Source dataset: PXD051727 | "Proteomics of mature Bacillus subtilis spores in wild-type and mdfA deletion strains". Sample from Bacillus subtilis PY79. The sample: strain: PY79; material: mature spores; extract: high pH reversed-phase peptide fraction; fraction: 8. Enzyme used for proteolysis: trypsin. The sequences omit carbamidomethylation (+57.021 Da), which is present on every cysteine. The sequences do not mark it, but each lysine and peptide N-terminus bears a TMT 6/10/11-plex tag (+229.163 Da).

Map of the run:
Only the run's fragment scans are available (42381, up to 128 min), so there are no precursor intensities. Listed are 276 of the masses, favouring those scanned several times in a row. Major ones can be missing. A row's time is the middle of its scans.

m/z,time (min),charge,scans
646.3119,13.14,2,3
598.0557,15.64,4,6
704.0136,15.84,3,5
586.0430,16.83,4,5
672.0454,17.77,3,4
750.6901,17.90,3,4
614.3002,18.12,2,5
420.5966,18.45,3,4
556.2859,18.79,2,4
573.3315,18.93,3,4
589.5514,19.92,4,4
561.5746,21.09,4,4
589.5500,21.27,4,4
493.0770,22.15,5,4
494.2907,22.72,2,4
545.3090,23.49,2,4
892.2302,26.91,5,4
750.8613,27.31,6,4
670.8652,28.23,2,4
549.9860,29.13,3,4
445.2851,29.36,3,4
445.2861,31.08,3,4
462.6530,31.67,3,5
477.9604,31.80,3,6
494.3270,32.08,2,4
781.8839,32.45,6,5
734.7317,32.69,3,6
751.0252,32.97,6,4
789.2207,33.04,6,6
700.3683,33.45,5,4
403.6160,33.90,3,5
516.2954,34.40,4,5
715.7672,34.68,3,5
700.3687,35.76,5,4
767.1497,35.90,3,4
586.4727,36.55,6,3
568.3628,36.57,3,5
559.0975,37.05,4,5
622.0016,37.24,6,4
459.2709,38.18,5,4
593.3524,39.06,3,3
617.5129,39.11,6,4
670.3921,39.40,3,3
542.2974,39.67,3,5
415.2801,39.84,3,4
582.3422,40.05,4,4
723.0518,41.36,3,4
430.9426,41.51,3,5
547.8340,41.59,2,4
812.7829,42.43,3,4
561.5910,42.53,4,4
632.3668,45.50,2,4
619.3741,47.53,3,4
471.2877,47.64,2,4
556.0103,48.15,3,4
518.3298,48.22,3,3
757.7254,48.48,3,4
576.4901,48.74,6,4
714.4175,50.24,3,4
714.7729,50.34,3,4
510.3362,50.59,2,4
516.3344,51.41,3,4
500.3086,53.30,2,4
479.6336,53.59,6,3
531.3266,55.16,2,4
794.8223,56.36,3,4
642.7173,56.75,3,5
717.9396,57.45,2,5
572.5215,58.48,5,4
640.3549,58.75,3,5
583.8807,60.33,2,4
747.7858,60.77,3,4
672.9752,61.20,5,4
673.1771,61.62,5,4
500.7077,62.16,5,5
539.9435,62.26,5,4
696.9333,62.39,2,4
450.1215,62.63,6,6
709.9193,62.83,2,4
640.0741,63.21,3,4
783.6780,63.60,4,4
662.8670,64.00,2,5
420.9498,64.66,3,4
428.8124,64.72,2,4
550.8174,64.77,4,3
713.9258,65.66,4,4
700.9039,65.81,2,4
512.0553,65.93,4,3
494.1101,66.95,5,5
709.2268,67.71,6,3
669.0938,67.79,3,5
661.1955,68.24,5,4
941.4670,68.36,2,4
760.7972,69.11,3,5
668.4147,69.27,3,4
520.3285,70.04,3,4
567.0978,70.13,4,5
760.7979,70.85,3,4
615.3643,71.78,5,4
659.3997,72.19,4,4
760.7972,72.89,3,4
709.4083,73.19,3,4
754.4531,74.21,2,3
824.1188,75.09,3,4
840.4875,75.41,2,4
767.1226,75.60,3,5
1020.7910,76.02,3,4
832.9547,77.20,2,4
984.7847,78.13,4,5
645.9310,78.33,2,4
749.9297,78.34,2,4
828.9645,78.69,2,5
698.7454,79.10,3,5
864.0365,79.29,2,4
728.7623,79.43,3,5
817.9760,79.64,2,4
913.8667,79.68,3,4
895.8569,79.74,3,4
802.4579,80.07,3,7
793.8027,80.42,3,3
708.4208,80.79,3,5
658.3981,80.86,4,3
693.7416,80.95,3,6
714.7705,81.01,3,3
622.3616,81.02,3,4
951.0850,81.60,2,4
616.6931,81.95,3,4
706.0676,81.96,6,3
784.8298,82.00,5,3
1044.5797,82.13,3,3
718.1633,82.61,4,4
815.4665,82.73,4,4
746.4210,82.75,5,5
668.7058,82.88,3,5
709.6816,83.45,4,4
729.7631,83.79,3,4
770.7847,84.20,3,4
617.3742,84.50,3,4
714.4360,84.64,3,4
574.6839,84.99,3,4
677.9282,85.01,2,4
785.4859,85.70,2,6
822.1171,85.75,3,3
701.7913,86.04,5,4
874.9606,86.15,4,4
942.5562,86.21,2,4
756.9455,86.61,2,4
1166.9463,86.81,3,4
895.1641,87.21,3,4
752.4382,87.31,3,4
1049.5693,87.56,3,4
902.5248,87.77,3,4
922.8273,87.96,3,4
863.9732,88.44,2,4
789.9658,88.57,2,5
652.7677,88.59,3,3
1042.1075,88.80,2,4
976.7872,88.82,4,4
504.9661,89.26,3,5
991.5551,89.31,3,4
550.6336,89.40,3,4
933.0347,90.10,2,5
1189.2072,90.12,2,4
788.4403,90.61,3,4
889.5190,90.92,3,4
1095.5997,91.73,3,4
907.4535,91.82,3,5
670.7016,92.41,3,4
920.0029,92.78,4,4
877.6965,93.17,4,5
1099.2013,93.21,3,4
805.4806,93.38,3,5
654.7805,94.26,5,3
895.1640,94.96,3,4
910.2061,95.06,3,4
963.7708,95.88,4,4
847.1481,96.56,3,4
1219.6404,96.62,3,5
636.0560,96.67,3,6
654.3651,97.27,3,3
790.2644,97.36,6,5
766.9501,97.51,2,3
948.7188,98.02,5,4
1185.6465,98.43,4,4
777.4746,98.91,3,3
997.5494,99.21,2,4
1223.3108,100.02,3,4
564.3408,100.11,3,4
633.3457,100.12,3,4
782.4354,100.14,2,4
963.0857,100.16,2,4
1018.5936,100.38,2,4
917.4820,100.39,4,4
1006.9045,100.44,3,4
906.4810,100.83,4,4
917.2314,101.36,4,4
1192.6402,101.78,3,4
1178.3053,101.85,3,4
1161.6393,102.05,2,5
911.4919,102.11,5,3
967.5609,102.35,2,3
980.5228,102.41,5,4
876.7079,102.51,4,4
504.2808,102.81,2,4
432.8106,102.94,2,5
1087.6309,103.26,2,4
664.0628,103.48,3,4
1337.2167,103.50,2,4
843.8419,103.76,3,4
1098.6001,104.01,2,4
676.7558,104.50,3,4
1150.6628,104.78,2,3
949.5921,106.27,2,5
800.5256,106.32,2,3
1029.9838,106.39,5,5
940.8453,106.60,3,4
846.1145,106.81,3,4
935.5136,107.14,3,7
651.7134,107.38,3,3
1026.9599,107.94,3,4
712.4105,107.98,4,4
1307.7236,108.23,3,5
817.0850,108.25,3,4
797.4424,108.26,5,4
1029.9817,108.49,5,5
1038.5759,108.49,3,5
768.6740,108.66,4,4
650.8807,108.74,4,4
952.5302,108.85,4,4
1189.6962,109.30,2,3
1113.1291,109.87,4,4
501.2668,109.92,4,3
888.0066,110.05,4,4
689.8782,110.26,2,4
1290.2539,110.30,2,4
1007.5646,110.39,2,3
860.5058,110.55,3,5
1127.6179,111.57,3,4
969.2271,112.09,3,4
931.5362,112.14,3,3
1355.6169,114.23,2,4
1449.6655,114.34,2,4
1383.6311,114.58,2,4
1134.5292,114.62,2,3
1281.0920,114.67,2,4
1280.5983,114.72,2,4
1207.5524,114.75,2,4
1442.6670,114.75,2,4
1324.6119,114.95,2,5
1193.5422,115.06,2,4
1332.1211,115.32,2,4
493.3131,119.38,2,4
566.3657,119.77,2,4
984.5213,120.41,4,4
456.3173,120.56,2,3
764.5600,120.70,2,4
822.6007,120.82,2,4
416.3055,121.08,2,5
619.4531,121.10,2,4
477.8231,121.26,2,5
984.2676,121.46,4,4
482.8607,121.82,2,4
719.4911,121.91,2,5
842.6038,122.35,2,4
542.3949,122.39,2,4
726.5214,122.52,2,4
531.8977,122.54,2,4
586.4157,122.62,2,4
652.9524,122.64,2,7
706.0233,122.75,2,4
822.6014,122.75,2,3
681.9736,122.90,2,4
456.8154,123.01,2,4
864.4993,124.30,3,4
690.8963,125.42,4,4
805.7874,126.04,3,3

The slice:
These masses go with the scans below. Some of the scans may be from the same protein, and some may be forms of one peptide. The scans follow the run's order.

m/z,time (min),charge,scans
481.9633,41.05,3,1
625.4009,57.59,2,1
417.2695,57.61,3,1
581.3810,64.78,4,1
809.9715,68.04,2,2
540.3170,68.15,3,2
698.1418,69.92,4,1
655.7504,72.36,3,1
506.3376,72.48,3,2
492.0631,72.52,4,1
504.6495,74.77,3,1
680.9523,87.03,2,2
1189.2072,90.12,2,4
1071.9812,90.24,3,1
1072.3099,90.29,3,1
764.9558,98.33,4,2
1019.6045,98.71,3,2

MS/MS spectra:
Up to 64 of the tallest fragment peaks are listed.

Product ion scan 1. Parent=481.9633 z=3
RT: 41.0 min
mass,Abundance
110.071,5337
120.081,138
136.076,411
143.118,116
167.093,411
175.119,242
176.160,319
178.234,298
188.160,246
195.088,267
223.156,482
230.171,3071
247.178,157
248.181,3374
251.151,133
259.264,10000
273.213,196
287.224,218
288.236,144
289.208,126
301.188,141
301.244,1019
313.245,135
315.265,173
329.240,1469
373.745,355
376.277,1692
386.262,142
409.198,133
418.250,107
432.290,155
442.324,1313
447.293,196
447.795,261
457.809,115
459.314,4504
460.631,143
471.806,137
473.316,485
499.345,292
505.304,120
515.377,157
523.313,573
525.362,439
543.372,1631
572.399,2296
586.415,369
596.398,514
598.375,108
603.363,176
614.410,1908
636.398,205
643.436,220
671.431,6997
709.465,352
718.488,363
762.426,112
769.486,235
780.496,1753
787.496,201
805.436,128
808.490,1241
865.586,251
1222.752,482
Fragment assignments: {"110.071": "imm. H", "167.093": "internal-GH-CO", "195.088": "internal-GH", "223.156": "internal-HI-CO", "230.171": "tag ion", "251.151": "internal-HI", "301.244": "a1", "329.240": "b1", "376.277": "y1", "442.324": "b2", "459.314": "y2-CH4SO", "460.631": "prec-CH4SO^3", "505.304": "y2-H2O", "515.377": "a3", "523.313": "y2", "525.362": "b3-H2O", "543.372": "b3", "572.399": "y3-CH4SO", "586.415": "a4", "596.398": "b4-H2O", "614.410": "b4", "636.398": "y3", "643.436": "a5", "671.431": "b5", "780.496": "a6", "808.490": "b6"}
Assignment: VLTAGHIM(+15.99)K
P(correct): 0.99
Competing matches: none in contention
From: Glycine betaine transport ATP-binding protein OpuAA (opuAA, P46920)

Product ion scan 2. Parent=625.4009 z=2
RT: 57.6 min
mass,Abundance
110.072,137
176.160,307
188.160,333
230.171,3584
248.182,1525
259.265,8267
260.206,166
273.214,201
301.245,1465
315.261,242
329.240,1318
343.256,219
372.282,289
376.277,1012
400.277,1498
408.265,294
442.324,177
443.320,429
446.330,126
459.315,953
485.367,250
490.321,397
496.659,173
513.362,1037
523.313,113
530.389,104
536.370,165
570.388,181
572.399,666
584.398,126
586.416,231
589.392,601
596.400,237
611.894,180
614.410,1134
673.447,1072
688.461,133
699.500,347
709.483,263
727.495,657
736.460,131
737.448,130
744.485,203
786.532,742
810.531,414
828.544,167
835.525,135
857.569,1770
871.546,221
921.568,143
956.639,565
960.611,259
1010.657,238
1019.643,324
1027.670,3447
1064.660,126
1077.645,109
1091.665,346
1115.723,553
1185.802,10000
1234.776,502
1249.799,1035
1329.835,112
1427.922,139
Fragment assignments: {"230.171": "tag ion", "301.245": "a1", "329.240": "b1", "372.282": "a2", "376.277": "y1", "400.277": "b2", "459.315": "y2-CH4SO", "485.367": "a3", "513.362": "b3", "523.313": "y2", "572.399": "y3-CH4SO", "586.416": "a4", "596.400": "b4-H2O", "614.410": "b4", "673.447": "y4-CH4SO", "699.500": "a5", "709.483": "b5-H2O", "727.495": "b5", "737.448": "y4", "786.532": "y5-CH4SO", "810.531": "b6-CH4SO", "857.569": "y6-CH4SO", "921.568": "y6", "1249.799": "prec"}
Assignment: VALTLM(+15.99)K
P(correct): 0.99
Competing matches: none in contention
From: Glycine betaine transport ATP-binding protein OpuAA (opuAA, P46920)

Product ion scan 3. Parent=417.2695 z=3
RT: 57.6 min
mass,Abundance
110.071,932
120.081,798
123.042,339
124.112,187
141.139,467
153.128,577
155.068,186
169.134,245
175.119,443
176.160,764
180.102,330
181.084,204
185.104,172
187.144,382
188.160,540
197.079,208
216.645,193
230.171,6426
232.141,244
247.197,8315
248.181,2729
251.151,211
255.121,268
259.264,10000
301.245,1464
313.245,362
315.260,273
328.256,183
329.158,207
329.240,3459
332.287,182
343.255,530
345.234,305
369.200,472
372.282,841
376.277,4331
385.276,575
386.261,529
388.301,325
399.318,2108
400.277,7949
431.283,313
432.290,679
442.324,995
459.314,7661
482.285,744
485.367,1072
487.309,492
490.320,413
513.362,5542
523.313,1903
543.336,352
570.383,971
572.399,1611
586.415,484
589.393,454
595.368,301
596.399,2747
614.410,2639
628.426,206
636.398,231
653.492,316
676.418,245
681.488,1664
Same neutral mass as scan 2, at another charge and at about the same time. Shared peaks include that scan's b1, b2, b3, b4, y1 and y2.
Fragment assignments: {"230.171": "tag ion", "301.245": "a1", "329.240": "b1", "372.282": "a2", "376.277": "y1", "400.277": "b2", "459.314": "y2-CH4SO", "485.367": "a3", "513.362": "b3", "523.313": "y2", "572.399": "y3-CH4SO", "586.415": "a4", "596.399": "b4-H2O", "614.410": "b4", "636.398": "y3"}
Assignment: VALTLM(+15.99)K
P(correct): 0.99
Competing matches: none in contention
From: Glycine betaine transport ATP-binding protein OpuAA (opuAA, P46920)

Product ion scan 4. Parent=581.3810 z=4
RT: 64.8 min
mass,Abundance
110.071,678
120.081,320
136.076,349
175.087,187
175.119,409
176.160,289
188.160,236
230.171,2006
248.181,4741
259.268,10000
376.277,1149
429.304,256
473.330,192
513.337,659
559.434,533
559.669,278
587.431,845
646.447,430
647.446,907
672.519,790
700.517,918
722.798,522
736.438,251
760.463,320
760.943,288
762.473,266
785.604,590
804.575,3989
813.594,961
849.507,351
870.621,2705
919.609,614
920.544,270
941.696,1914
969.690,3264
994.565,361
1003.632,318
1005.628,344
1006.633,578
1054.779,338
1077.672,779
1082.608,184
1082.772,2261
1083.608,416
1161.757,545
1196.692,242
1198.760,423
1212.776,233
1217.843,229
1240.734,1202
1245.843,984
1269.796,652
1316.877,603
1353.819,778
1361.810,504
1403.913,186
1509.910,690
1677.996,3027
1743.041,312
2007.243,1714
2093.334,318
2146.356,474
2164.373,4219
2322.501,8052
Fragment assignments: {"136.076": "imm. Y", "230.171": "tag ion", "376.277": "y1", "559.434": "a1", "587.431": "b1", "672.519": "a2", "700.517": "b2", "785.604": "a3", "804.575": "y3", "813.594": "b3", "870.621": "b4", "919.609": "y4", "941.696": "a5", "969.690": "b5", "1006.633": "y5", "1054.779": "a6", "1077.672": "y6", "1082.772": "b6", "1161.757": "prec^2", "1217.843": "a7", "1240.734": "y7", "1245.843": "b7", "1316.877": "b8", "1353.819": "y8", "1403.913": "b9", "1509.910": "y10", "2322.501": "prec"}
Assignment: KLLGVIYASDAKK
P(correct): 0.99
Competing matches: none in contention
From: Glycine betaine transport ATP-binding protein OpuAA (opuAA, P46920)

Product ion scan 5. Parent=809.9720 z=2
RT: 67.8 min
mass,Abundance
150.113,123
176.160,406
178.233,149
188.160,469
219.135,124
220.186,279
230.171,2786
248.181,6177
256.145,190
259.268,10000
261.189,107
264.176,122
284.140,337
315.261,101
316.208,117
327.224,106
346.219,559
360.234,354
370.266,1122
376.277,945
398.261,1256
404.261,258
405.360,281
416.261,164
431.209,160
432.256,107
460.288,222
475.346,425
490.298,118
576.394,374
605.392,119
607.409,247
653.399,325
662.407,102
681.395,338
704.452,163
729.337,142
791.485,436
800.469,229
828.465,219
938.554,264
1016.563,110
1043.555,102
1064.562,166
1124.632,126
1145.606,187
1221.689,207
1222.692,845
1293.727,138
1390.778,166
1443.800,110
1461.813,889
Fragment assignments: {"230.171": "tag ion", "327.224": "b1", "370.266": "a2", "376.277": "y1", "398.261": "b2", "475.346": "y2", "576.394": "y3", "653.399": "a4", "681.395": "b4", "704.452": "y4", "791.485": "y5", "800.469": "a5", "828.465": "b5", "938.554": "y6", "1043.555": "b7", "1124.632": "y7", "1221.689": "y8"}
Assignment: PAPWFSQTVK
P(correct): 0.99
Competing matches: none in contention
From: Uncharacterized protein YtxO (ytxO, P46916)

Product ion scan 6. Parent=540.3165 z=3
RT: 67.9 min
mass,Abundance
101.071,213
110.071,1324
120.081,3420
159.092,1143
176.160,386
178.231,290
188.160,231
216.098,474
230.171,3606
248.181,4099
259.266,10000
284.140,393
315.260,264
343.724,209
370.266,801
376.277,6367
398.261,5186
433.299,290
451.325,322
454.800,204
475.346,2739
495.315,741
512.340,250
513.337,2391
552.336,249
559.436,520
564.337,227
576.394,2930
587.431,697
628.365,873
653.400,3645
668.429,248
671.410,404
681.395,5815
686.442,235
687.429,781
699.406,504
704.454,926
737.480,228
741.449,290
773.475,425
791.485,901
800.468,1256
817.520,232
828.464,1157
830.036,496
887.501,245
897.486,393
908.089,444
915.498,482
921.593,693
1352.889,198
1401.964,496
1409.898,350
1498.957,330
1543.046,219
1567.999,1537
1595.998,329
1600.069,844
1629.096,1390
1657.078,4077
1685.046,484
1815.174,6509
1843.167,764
The same neutral mass as scan 5, in a different charge state and at about the same time. Shared peaks include that scan's b2, b4, b5, y1, y2, y3, y4 and y5.
Fragment assignments: {"101.071": "imm. Q", "120.081": "imm. F", "159.092": "imm. W", "230.171": "tag ion", "343.724": "y4-H2O^2", "370.266": "a2", "376.277": "y1", "398.261": "b2", "475.346": "y2", "495.315": "b3", "576.394": "y3", "653.400": "a4", "681.395": "b4", "686.442": "y4-H2O", "687.429": "y4-NH3", "704.454": "y4", "773.475": "y5-H2O", "791.485": "y5", "800.468": "a5", "828.464": "b5", "887.501": "a6", "897.486": "b6-H2O", "915.498": "b6"}
Assignment: PAPWFSQTVK
P(correct): 0.99
Competing matches: none in contention
From: Uncharacterized protein YtxO (ytxO, P46916)

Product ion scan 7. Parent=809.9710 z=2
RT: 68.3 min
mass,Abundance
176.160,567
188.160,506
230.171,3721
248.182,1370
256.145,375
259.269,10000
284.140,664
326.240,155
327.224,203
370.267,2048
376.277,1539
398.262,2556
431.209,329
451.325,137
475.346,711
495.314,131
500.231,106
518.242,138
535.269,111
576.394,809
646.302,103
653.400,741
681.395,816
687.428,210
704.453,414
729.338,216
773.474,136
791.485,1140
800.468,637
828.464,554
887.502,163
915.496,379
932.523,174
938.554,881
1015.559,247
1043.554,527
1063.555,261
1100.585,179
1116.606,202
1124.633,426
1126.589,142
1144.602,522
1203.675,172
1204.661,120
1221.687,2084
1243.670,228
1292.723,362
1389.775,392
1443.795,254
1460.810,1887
Same neutral mass as scan 6, at another charge and at about the same time. Recurring here: that scan's b4, b5, b6, y1, y2, y3, y4 and y5.
Fragment assignments: {"230.171": "tag ion", "256.145": "internal-PW-CO", "284.140": "internal-PW", "327.224": "b1", "370.267": "a2", "376.277": "y1", "398.262": "b2", "431.209": "internal-PWF", "475.346": "y2", "495.314": "b3", "518.242": "internal-PWFS", "576.394": "y3", "646.302": "internal-PWFSQ", "653.400": "a4", "681.395": "b4", "687.428": "y4-NH3", "704.453": "y4", "773.474": "y5-H2O", "791.485": "y5", "800.468": "a5", "828.464": "b5", "887.502": "a6", "915.496": "b6", "938.554": "y6", "1015.559": "a7", "1043.554": "b7", "1116.606": "a8", "1124.633": "y7", "1126.589": "b8-H2O", "1144.602": "b8", "1203.675": "y8-H2O", "1204.661": "y8-NH3", "1221.687": "y8", "1243.670": "b9", "1292.723": "y9"}
Assignment: PAPWFSQTVK
P(correct): 0.99
Competing matches: none in contention
From: Uncharacterized protein YtxO (ytxO, P46916)

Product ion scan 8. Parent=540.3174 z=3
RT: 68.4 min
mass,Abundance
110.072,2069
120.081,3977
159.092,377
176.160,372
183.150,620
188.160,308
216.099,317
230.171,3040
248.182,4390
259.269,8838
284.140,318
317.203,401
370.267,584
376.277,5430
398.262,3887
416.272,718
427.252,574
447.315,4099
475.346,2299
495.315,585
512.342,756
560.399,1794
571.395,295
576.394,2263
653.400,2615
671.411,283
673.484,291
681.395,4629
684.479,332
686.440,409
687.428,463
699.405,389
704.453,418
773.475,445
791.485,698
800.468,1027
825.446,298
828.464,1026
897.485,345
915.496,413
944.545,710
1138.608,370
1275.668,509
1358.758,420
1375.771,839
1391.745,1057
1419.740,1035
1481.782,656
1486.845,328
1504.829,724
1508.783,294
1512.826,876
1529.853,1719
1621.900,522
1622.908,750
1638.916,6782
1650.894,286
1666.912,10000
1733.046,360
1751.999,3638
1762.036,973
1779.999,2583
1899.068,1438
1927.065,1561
Same neutral mass as scan 5, in a different charge state. The peaks in common include scan 5's b2, b4, b5, y1, y2, y3, y4 and y5.
Fragment assignments: {"120.081": "imm. F", "159.092": "imm. W", "230.171": "tag ion", "370.267": "a2", "376.277": "y1", "398.262": "b2", "475.346": "y2", "495.315": "b3", "576.394": "y3", "653.400": "a4", "681.395": "b4", "686.440": "y4-H2O", "687.428": "y4-NH3", "704.453": "y4", "773.475": "y5-H2O", "791.485": "y5", "800.468": "a5", "828.464": "b5", "897.485": "b6-H2O", "915.496": "b6"}
Assignment: PAPWFSQTVK
P(correct): 0.99
Competing matches: none in contention
From: Uncharacterized protein YtxO (ytxO, P46916)

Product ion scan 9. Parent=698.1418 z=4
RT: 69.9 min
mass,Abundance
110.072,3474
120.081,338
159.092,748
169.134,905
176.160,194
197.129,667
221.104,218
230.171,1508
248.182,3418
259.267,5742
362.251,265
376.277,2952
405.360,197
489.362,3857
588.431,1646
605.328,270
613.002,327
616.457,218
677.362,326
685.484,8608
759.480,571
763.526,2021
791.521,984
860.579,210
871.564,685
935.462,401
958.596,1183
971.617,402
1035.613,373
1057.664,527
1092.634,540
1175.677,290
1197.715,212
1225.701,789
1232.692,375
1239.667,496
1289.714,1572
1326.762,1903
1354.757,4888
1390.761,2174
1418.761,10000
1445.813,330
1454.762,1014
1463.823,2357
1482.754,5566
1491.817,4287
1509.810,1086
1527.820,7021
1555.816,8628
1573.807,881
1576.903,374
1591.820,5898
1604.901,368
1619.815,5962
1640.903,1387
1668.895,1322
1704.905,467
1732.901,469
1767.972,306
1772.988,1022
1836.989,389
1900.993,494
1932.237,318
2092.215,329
Fragment assignments: {"110.072": "imm. H", "120.081": "imm. F", "159.092": "imm. W", "230.171": "tag ion", "376.277": "y1", "489.362": "y2", "588.431": "y3", "616.457": "a2", "677.362": "b9^2", "685.484": "y4", "763.526": "a3", "791.521": "b3", "871.564": "y5", "958.596": "y6", "971.617": "b5-CH4SO", "1035.613": "b5", "1057.664": "y7", "1092.634": "b6", "1175.677": "b7-CH4SO", "1232.692": "b8-CH4SO", "1239.667": "b7", "1289.714": "b9-CH4SO", "1418.761": "b10-CH4SO", "1454.762": "a10", "1482.754": "b10", "1555.816": "b11-CH4SO", "1591.820": "a11", "1619.815": "b11", "1668.895": "b12-CH4SO", "1704.905": "a12", "1732.901": "b12", "1767.972": "b13-CH4SO", "1900.993": "b14-H2O"}
Assignment: GKFPM(+15.99)GM(+15.99)GGEHLVSWPVIK
P(correct): 0.99
Competing matches: none in contention
From: Agmatinase (speB, P70999)

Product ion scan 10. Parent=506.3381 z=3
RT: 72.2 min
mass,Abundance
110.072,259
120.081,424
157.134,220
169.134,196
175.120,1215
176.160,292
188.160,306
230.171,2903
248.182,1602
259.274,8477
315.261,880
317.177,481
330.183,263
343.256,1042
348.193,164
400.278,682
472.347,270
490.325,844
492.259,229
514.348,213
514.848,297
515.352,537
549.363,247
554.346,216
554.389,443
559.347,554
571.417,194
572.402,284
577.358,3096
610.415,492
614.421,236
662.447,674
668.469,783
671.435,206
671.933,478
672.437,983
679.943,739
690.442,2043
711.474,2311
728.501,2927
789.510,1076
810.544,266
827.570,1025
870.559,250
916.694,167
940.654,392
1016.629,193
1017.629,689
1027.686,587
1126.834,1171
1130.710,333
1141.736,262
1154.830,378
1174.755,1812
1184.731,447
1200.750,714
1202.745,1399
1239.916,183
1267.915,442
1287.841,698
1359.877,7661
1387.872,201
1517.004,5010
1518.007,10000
Fragment assignments: {"120.081": "imm. F", "175.120": "y1", "230.171": "tag ion", "315.261": "a1", "330.183": "internal-FSI-H2O", "343.256": "b1", "348.193": "internal-FSI", "490.325": "b2", "514.348": "y7^2", "515.352": "y2-NH3", "549.363": "a3", "554.389": "internal-PVK", "559.347": "b3-H2O", "577.358": "b3", "614.421": "y3-NH3", "662.447": "a4", "672.437": "b4-H2O", "690.442": "b4", "711.474": "y4-NH3", "728.501": "y4", "789.510": "b5", "810.544": "y5-NH3", "827.570": "y5", "940.654": "y6", "1027.686": "y7", "1174.755": "y8", "1517.004": "prec"}
Assignment: LFSIVPVKR
P(correct): 0.99
Competing matches: none in contention
From: Succinate dehydrogenase flavoprotein subunit (sdhA, P08065)

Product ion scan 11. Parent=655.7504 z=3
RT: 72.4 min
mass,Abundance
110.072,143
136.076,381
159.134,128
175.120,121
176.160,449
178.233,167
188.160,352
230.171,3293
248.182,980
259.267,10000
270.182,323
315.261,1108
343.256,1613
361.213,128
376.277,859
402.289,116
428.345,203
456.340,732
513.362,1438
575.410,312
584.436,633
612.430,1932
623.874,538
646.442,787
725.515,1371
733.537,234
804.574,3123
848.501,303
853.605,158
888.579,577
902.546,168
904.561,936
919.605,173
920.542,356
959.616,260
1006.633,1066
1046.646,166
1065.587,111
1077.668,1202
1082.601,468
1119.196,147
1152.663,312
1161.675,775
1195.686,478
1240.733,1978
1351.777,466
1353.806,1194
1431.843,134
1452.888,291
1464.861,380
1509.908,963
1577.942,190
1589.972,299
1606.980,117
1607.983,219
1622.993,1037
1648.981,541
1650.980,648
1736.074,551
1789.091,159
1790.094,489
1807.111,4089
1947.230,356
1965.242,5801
Compared with scan 4, the neutral mass is about 357.27 Da lighter. The peaks in common include that scan's y1, y3, y4, y5, y6, y7 and y10. Moved by the same mass: that scan's b2 to 343.256 (b1 here), b3 to 456.340 (b2 here), b4 to 513.362 (b3 here), b5 to 612.430 (b4 here), b6 to 725.515 (b5 here).
Fragment assignments: {"136.076": "imm. Y", "230.171": "tag ion", "270.182": "internal-LGV", "315.261": "a1", "343.256": "b1", "376.277": "y1", "428.345": "a2", "456.340": "b2", "513.362": "b3", "584.436": "a4", "612.430": "b4", "725.515": "b5", "733.537": "y2", "804.574": "y3", "888.579": "b6", "919.605": "y4", "959.616": "b7", "1006.633": "y5", "1046.646": "b8", "1077.668": "y6", "1161.675": "b9", "1240.733": "y7", "1452.888": "y9", "1509.908": "y10", "1589.972": "b11", "1622.993": "y11", "1965.242": "prec"}
Assignment: LLGVIYASDAKK
P(correct): 0.99
Competing matches: none in contention
From: Glycine betaine transport ATP-binding protein OpuAA (opuAA, P46920)

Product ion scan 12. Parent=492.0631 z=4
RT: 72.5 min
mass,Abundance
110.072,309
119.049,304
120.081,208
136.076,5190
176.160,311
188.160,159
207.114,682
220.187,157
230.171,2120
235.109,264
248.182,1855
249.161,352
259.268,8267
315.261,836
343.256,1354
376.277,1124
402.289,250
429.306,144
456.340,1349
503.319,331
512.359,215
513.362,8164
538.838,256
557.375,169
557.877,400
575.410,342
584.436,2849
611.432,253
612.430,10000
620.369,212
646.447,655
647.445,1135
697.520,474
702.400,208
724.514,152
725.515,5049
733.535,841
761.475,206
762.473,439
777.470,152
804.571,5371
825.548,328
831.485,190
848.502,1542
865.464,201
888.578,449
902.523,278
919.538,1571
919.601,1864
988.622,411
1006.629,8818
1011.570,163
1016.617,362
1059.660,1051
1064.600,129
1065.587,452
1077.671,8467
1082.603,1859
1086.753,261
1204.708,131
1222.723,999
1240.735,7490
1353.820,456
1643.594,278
Same neutral mass as scan 11, at another charge and at about the same time. Recurring here: scan 11's b6, y1, y2, y3, y4, y5, y6 and y7.
Fragment assignments: {"136.076": "imm. Y", "207.114": "internal-YA-CO", "230.171": "tag ion", "235.109": "internal-YA", "315.261": "a1", "343.256": "b1", "376.277": "y1", "429.306": "internal-AK", "456.340": "b2", "513.362": "b3", "584.436": "a4", "612.430": "b4", "697.520": "a5", "725.515": "b5", "733.535": "y2", "804.571": "y3", "888.578": "b6", "919.601": "y4", "988.622": "y5-H2O", "1006.629": "y5", "1059.660": "y6-H2O", "1077.671": "y6", "1222.723": "y7-H2O", "1240.735": "y7", "1353.820": "y8"}
Assignment: LLGVIYASDAKK
P(correct): 0.99
Competing matches: none in contention
From: Glycine betaine transport ATP-binding protein OpuAA (opuAA, P46920)

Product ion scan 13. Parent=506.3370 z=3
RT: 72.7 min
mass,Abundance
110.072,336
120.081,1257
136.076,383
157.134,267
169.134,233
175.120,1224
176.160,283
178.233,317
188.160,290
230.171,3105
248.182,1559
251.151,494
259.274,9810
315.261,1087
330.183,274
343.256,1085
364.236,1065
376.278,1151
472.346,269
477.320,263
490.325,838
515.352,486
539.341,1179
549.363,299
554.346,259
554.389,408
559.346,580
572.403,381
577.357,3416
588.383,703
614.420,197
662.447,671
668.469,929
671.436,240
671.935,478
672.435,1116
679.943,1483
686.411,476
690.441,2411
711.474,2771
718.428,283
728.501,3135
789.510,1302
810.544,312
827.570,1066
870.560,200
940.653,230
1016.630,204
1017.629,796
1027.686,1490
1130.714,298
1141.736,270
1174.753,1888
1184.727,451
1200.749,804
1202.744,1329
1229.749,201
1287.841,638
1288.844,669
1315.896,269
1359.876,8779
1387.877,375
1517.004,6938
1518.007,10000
The same precursor as scan 10. Shared peaks include scan 10's b4, b5, y1, y4, y5, y6, y7 and y8.
Fragment assignments: {"120.081": "imm. F", "175.120": "y1", "230.171": "tag ion", "315.261": "a1", "343.256": "b1", "490.325": "b2", "515.352": "y2-NH3", "549.363": "a3", "554.389": "internal-PVK", "559.346": "b3-H2O", "577.357": "b3", "614.420": "y3-NH3", "662.447": "a4", "672.435": "b4-H2O", "690.441": "b4", "711.474": "y4-NH3", "728.501": "y4", "789.510": "b5", "810.544": "y5-NH3", "827.570": "y5", "940.653": "y6", "1027.686": "y7", "1174.753": "y8", "1517.004": "prec", "1518.007": "prec 13C"}
Assignment: LFSIVPVKR
P(correct): 0.99
Competing matches: none in contention
From: Succinate dehydrogenase flavoprotein subunit (sdhA, P08065)

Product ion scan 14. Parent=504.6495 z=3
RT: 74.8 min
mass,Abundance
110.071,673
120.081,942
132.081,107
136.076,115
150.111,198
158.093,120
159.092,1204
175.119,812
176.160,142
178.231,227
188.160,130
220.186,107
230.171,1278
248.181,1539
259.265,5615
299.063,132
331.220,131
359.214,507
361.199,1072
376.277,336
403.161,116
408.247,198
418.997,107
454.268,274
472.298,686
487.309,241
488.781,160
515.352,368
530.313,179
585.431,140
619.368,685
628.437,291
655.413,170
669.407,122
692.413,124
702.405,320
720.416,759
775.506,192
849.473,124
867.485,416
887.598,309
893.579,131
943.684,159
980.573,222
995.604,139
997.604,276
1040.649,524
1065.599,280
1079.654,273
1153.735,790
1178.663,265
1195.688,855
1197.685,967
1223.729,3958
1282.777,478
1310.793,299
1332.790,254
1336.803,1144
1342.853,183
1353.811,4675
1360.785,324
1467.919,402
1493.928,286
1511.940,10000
Fragment assignments: {"120.081": "imm. F", "158.093": "y1-NH3", "175.119": "y1", "230.171": "tag ion", "331.220": "a1", "359.214": "b1", "472.298": "b2", "515.352": "y2-NH3", "619.368": "b3", "628.437": "y3-NH3", "702.405": "b4-H2O", "720.416": "b4", "775.506": "y4-NH3", "849.473": "b5-H2O", "867.485": "b5", "893.579": "y5", "980.573": "b6", "1040.649": "y6", "1153.735": "y7", "1511.940": "prec"}
Assignment: EIFTFLKR
P(correct): 0.99
Competing matches: none in contention
From: Uncharacterized HTH-type transcriptional regulator YvdT (yvdT, O07001)

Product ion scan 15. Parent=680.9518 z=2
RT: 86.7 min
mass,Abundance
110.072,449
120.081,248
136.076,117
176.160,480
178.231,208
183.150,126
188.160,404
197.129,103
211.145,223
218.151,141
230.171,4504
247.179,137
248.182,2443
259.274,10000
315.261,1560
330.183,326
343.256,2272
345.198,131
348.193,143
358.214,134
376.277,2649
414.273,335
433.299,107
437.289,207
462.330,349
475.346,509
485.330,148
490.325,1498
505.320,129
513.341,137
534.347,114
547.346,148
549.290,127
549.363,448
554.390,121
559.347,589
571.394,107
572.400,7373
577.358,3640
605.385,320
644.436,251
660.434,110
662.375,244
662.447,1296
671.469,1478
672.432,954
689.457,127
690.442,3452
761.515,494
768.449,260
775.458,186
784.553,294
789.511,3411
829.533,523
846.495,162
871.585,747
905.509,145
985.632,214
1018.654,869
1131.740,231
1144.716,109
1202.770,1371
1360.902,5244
Against scan 13, the neutral mass is about 156.10 Da lighter. The peaks in common include scan 13's b1, b2, b3, b4 and b5. Shifted by that mass: scan 13's y4 to 572.400 (y3 here), y5 to 671.469 (y4 here), y6 to 784.553 (y5 here), y7 to 871.585 (y6 here), y8 to 1018.654 (y7 here).
Fragment assignments: {"120.081": "imm. F", "197.129": "internal-VP", "230.171": "tag ion", "315.261": "a1", "330.183": "internal-FSI-H2O", "343.256": "b1", "348.193": "internal-FSI", "376.277": "y1", "462.330": "a2", "475.346": "y2", "490.325": "b2", "549.363": "a3", "554.390": "y3-H2O", "559.347": "b3-H2O", "572.400": "y3", "577.358": "b3", "662.447": "a4", "671.469": "y4", "690.442": "b4", "761.515": "a5", "784.553": "y5", "789.511": "b5", "871.585": "y6", "985.632": "b7", "1018.654": "y7", "1360.902": "prec"}
Assignment: LFSIVPVK
P(correct): 0.99
Competing matches: none in contention
From: Succinate dehydrogenase flavoprotein subunit (sdhA, P08065)

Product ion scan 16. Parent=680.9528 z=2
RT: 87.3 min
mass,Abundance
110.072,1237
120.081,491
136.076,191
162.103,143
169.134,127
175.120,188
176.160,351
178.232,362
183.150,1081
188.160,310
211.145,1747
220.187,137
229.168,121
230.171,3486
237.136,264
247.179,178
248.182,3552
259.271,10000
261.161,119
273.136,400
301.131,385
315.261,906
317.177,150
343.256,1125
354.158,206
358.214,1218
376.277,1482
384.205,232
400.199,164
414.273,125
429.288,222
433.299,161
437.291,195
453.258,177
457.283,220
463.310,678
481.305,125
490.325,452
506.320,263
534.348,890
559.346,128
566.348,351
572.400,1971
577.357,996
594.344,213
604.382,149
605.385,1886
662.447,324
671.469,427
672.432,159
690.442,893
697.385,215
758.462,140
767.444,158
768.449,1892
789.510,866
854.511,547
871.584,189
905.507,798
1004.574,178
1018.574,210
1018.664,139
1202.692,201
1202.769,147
Same precursor as scan 15. Shared peaks include scan 15's b3, b4, b5, y1, y3, y4, y6 and y7.
Fragment assignments: {"120.081": "imm. F", "230.171": "tag ion", "315.261": "a1", "343.256": "b1", "376.277": "y1", "490.325": "b2", "559.346": "b3-H2O", "572.400": "y3", "577.357": "b3", "662.447": "a4", "671.469": "y4", "690.442": "b4", "789.510": "b5", "871.584": "y6", "1018.664": "y7"}
Assignment: LFSIVPVK
P(correct): 0.99
Competing matches: none in contention
From: Succinate dehydrogenase flavoprotein subunit (sdhA, P08065)

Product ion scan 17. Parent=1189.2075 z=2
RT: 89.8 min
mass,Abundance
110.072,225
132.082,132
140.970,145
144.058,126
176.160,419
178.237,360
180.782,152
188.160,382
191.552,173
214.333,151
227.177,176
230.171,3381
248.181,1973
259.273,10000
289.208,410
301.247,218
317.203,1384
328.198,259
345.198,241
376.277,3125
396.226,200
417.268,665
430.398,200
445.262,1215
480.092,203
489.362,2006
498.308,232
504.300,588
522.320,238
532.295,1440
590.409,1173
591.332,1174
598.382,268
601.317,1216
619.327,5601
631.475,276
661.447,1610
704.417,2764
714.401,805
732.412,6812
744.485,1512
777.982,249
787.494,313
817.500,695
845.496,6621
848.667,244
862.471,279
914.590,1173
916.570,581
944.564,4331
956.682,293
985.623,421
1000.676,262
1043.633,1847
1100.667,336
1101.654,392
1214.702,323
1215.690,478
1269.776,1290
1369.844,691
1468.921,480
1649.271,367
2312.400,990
Fragment assignments: {"227.177": "internal-II", "230.171": "tag ion", "289.208": "a1", "317.203": "b1", "376.277": "y1", "417.268": "a2", "445.262": "b2", "489.362": "y2", "504.300": "a3", "532.295": "b3", "590.409": "y3", "591.332": "a4", "601.317": "b4-H2O", "619.327": "b4", "661.447": "y4", "704.417": "a5", "714.401": "b5-H2O", "732.412": "b5", "744.485": "y5-CH4SO", "817.500": "a6", "845.496": "b6", "914.590": "y7-CH4SO", "916.570": "a7", "944.564": "b7", "985.623": "y8-CH4SO", "1043.633": "b8", "1214.702": "b11", "1269.776": "y12-CH4SO"}
Assignment: SQSSIIVVGGGLAGLM(+15.99)ATIK selected as M+1
P(correct): 0.99
Competing matches: none in contention
From: Succinate dehydrogenase flavoprotein subunit (sdhA, P08065)

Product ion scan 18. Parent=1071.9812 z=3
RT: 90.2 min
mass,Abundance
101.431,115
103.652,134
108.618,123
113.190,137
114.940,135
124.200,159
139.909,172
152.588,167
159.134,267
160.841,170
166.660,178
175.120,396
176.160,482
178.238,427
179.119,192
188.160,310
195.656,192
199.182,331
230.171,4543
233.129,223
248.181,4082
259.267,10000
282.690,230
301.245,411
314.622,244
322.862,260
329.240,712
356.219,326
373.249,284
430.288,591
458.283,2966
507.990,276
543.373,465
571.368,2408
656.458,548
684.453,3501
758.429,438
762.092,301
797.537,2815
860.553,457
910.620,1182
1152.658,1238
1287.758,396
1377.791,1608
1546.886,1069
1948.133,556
Fragment assignments: {"175.120": "y1", "230.171": "tag ion", "301.245": "a1", "329.240": "b1", "356.219": "internal-EII", "430.288": "a2", "458.283": "b2", "543.373": "a3", "571.368": "b3", "656.458": "a4", "684.453": "b4", "758.429": "internal-PSESK", "797.537": "b5", "860.553": "y5", "910.620": "b6", "1377.791": "y9"}
Assignment: VEIIILPSESKPAPWFSQTVKR selected as M+1
P(correct): 0.90
Competing matches: none in contention
From: Uncharacterized protein YtxO (ytxO, P46916)

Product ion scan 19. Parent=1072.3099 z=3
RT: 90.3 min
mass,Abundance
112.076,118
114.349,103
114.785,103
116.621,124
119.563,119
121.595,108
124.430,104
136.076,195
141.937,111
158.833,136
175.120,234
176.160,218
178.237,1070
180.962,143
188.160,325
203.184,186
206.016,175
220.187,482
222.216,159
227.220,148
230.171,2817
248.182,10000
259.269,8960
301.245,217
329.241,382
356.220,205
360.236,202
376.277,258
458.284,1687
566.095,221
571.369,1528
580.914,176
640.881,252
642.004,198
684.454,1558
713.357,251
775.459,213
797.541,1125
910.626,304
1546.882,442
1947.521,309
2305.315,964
Fragment assignments: {"175.120": "y1", "230.171": "tag ion", "301.245": "a1", "329.241": "b1", "458.284": "b2", "571.369": "b3", "684.454": "b4", "797.541": "b5", "910.626": "b6"}
Assignment: VEIIILPSESKPAPWFSQTVKR selected as M+2
P(correct): 0.85
Competing matches: none in contention
From: Uncharacterized protein YtxO (ytxO, P46916)

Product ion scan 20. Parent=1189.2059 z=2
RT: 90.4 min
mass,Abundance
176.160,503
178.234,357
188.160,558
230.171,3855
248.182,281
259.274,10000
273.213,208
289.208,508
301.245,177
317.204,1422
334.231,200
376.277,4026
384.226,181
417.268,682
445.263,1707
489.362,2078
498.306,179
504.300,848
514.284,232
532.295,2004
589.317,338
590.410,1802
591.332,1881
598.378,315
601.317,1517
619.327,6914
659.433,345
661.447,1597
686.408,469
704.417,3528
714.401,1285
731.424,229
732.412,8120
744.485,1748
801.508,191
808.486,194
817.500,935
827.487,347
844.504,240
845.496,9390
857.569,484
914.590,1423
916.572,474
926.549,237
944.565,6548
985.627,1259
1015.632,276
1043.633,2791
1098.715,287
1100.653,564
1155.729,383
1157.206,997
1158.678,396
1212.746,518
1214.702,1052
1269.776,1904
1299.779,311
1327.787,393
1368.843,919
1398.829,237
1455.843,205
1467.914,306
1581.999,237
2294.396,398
Fragment assignments: {"230.171": "tag ion", "289.208": "a1", "317.204": "b1", "376.277": "y1", "417.268": "a2", "445.263": "b2", "489.362": "y2", "504.300": "a3", "514.284": "b3-H2O", "532.295": "b3", "590.410": "y3", "591.332": "a4", "601.317": "b4-H2O", "619.327": "b4", "661.447": "y4", "704.417": "a5", "714.401": "b5-H2O", "732.412": "b5", "744.485": "y5-CH4SO", "808.486": "y5", "817.500": "a6", "827.487": "b6-H2O", "845.496": "b6", "857.569": "y6-CH4SO", "914.590": "y7-CH4SO", "916.572": "a7", "926.549": "b7-H2O", "944.565": "b7", "985.627": "y8-CH4SO", "1015.632": "a8", "1043.633": "b8", "1098.715": "y9-CH4SO", "1100.653": "b9", "1155.729": "y10-CH4SO", "1214.702": "b11", "1269.776": "y12-CH4SO", "1327.787": "b12", "1368.843": "y13-CH4SO", "1398.829": "b13", "1455.843": "b14", "1467.914": "y14-CH4SO"}
Assignment: SQSSIIVVGGGLAGLM(+15.99)ATIK selected as M+1
P(correct): 0.99
Competing matches: none in contention
From: Succinate dehydrogenase flavoprotein subunit (sdhA, P08065)

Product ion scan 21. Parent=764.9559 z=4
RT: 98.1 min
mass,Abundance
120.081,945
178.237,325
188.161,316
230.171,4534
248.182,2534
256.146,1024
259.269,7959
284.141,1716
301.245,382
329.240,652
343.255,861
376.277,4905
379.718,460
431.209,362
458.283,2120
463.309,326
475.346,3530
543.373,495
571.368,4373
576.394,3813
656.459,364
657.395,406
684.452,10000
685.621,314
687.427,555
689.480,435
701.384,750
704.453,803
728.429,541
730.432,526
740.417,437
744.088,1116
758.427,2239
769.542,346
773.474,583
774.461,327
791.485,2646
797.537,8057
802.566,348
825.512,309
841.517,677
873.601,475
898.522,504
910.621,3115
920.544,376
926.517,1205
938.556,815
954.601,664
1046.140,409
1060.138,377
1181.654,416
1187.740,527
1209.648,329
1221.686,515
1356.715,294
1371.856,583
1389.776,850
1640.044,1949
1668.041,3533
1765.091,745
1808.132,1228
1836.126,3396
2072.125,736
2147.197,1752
Against scan 8, the neutral mass is about 1437.86 Da heavier. The peaks in common include that scan's y1, y2, y3, y4 and y5. Shifted by that mass: scan 8's b2 to 1836.126 (b13 here).
Fragment assignments: {"120.081": "imm. F", "230.171": "tag ion", "256.146": "internal-PW-CO", "284.141": "internal-PW", "301.245": "a1", "329.240": "b1", "376.277": "y1", "431.209": "internal-PWF", "458.283": "b2", "475.346": "y2", "543.373": "a3", "571.368": "b3", "576.394": "y3", "656.459": "a4", "684.452": "b4", "687.427": "y4-NH3", "704.453": "y4", "758.427": "internal-PSESK", "769.542": "a5", "773.474": "y5-H2O", "774.461": "y5-NH3", "791.485": "y5", "797.537": "b5", "825.512": "b11-H2O^2", "910.621": "b6", "920.544": "y6-H2O", "938.556": "y6", "1060.138": "b15^2", "1221.686": "y8", "1389.776": "y10", "1640.044": "a11", "1668.041": "b11", "1765.091": "b12", "1808.132": "a13", "1836.126": "b13", "2147.197": "y15"}
Assignment: VEIIILPSESKPAPWFSQTVK
P(correct): 0.99
Competing matches: none in contention
From: Uncharacterized protein YtxO (ytxO, P46916)
Likely also present: LWQALILSK (2+), giving y2 463.309, b3 657.395, y4 689.480, b4 728.429, y5 802.566, b5 841.517, y6 873.601, b6 954.601, y8 1187.740

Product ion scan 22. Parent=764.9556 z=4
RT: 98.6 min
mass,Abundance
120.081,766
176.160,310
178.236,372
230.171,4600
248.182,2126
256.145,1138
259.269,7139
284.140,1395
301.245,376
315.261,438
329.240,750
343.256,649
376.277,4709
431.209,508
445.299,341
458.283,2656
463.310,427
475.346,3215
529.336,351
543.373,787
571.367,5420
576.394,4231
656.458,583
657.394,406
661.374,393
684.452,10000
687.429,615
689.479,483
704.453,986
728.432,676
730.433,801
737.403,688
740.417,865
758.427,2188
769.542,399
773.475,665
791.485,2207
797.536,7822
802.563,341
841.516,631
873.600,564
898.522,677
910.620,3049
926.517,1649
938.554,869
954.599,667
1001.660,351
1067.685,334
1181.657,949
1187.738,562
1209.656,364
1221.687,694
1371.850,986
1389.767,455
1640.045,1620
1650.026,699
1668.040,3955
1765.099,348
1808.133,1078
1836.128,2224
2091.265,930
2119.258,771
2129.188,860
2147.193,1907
The same precursor as scan 21. Recurring here: that scan's y2, y3, y4, y5, y6, y8, y10 and y15.
Fragment assignments: {"120.081": "imm. F", "230.171": "tag ion", "256.145": "internal-PW-CO", "284.140": "internal-PW", "301.245": "a1", "329.240": "b1", "376.277": "y1", "431.209": "internal-PWF", "445.299": "internal-SK", "458.283": "b2", "475.346": "y2", "543.373": "a3", "571.367": "b3", "576.394": "y3", "656.458": "a4", "661.374": "internal-SESK", "684.452": "b4", "687.429": "y4-NH3", "704.453": "y4", "758.427": "internal-PSESK", "769.542": "a5", "773.475": "y5-H2O", "791.485": "y5", "797.536": "b5", "910.620": "b6", "938.554": "y6", "1221.687": "y8", "1389.767": "y10", "1640.045": "a11", "1650.026": "b11-H2O", "1668.040": "b11", "1765.099": "b12", "1808.133": "a13", "1836.128": "b13", "2091.265": "a15", "2119.258": "b15", "2129.188": "y15-H2O", "2147.193": "y15"}
Assignment: VEIIILPSESKPAPWFSQTVK
P(correct): 0.99
Competing matches: none in contention
From: Uncharacterized protein YtxO (ytxO, P46916)
Likely also present: LWQALILSK (2+), giving y2 463.310, b2 529.336, b3 657.394, y4 689.479, b4 728.432, y5 802.563, b5 841.516, y6 873.600, b6 954.599, y7 1001.660, b7 1067.685, y8 1187.738

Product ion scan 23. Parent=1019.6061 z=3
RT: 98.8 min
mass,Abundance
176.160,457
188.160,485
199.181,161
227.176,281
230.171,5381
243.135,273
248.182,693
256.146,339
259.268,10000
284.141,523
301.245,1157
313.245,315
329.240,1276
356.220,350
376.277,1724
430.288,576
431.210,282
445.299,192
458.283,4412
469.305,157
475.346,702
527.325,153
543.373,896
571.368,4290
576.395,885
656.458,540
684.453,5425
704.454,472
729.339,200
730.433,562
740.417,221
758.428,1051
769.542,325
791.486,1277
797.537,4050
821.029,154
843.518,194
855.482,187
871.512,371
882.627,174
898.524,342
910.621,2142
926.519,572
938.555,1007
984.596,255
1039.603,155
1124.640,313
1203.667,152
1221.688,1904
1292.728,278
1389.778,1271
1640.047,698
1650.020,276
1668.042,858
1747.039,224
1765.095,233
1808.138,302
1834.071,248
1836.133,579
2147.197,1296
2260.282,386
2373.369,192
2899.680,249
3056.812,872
Same neutral mass as scan 21, in a different charge state. The peaks in common include that scan's y2, y3, y4, y5, y6, y8, y10 and y15.
Fragment assignments: {"199.181": "internal-II-CO", "227.176": "internal-II", "230.171": "tag ion", "243.135": "internal-EI", "256.146": "internal-PW-CO", "284.141": "internal-PW", "301.245": "a1", "329.240": "b1", "356.220": "internal-EII", "376.277": "y1", "430.288": "a2", "431.210": "internal-PWF", "445.299": "internal-SK", "458.283": "b2", "469.305": "internal-EIII", "475.346": "y2", "543.373": "a3", "571.368": "b3", "576.395": "y3", "656.458": "a4", "684.453": "b4", "704.454": "y4", "758.428": "internal-PSESK", "769.542": "a5", "791.486": "y5", "797.537": "b5", "855.482": "internal-PSESKP", "882.627": "a6", "910.621": "b6", "938.555": "y6", "1124.640": "y7", "1203.667": "y8-H2O", "1221.688": "y8", "1292.728": "y9", "1389.778": "y10", "1640.047": "a11", "1650.020": "b11-H2O", "1668.042": "b11", "1747.039": "y11", "1765.095": "b12", "1808.138": "a13", "1834.071": "y12", "1836.133": "b13", "2147.197": "y15", "2260.282": "y16", "2373.369": "y17", "3056.812": "prec"}
Assignment: VEIIILPSESKPAPWFSQTVK
P(correct): 0.99
Competing matches: none in contention
From: Uncharacterized protein YtxO (ytxO, P46916)

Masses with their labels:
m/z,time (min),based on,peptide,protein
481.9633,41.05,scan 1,VLTAGHIM(+15.99)K,opuAA
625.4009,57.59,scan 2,VALTLM(+15.99)K,opuAA
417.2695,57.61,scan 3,VALTLM(+15.99)K,opuAA
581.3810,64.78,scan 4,KLLGVIYASDAKK,opuAA
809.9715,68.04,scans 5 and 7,PAPWFSQTVK,ytxO
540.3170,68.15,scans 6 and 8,PAPWFSQTVK,ytxO
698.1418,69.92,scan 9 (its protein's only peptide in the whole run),GKFPM(+15.99)GM(+15.99)GGEHLVSWPVIK,speB (rests on one peptide)
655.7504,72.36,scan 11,LLGVIYASDAKK,opuAA
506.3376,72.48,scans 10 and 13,LFSIVPVKR,sdhA
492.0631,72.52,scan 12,LLGVIYASDAKK,opuAA
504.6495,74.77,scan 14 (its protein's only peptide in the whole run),EIFTFLKR,yvdT (rests on one peptide)
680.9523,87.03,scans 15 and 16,LFSIVPVK,sdhA
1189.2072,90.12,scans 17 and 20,SQSSIIVVGGGLAGLM(+15.99)ATIK selected as M+1,sdhA
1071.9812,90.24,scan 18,VEIIILPSESKPAPWFSQTVKR selected as M+1,ytxO
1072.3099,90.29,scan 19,VEIIILPSESKPAPWFSQTVKR selected as M+2,ytxO
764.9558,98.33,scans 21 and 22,VEIIILPSESKPAPWFSQTVK,ytxO
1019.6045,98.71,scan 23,VEIIILPSESKPAPWFSQTVK,ytxO

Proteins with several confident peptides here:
- Scans 1, 2, 3, 4, 11 and 12: 4 peptides of Glycine betaine transport ATP-binding protein OpuAA (opuAA, P46920). These scans cover residues 278-286, 299-305 and 320-332 of its 418 residues.
- Scans 5, 6, 7, 8, 18, 19, 21, 22 and 23: 3 peptides of Uncharacterized protein YtxO (ytxO, P46916). These scans cover residues 120-141 of its 143 residues.
- Scans 10, 13, 15, 16, 17 and 20: 3 peptides of Succinate dehydrogenase flavoprotein subunit (sdhA, P08065). These scans cover residues 2-21 and 31-39 of its 586 residues.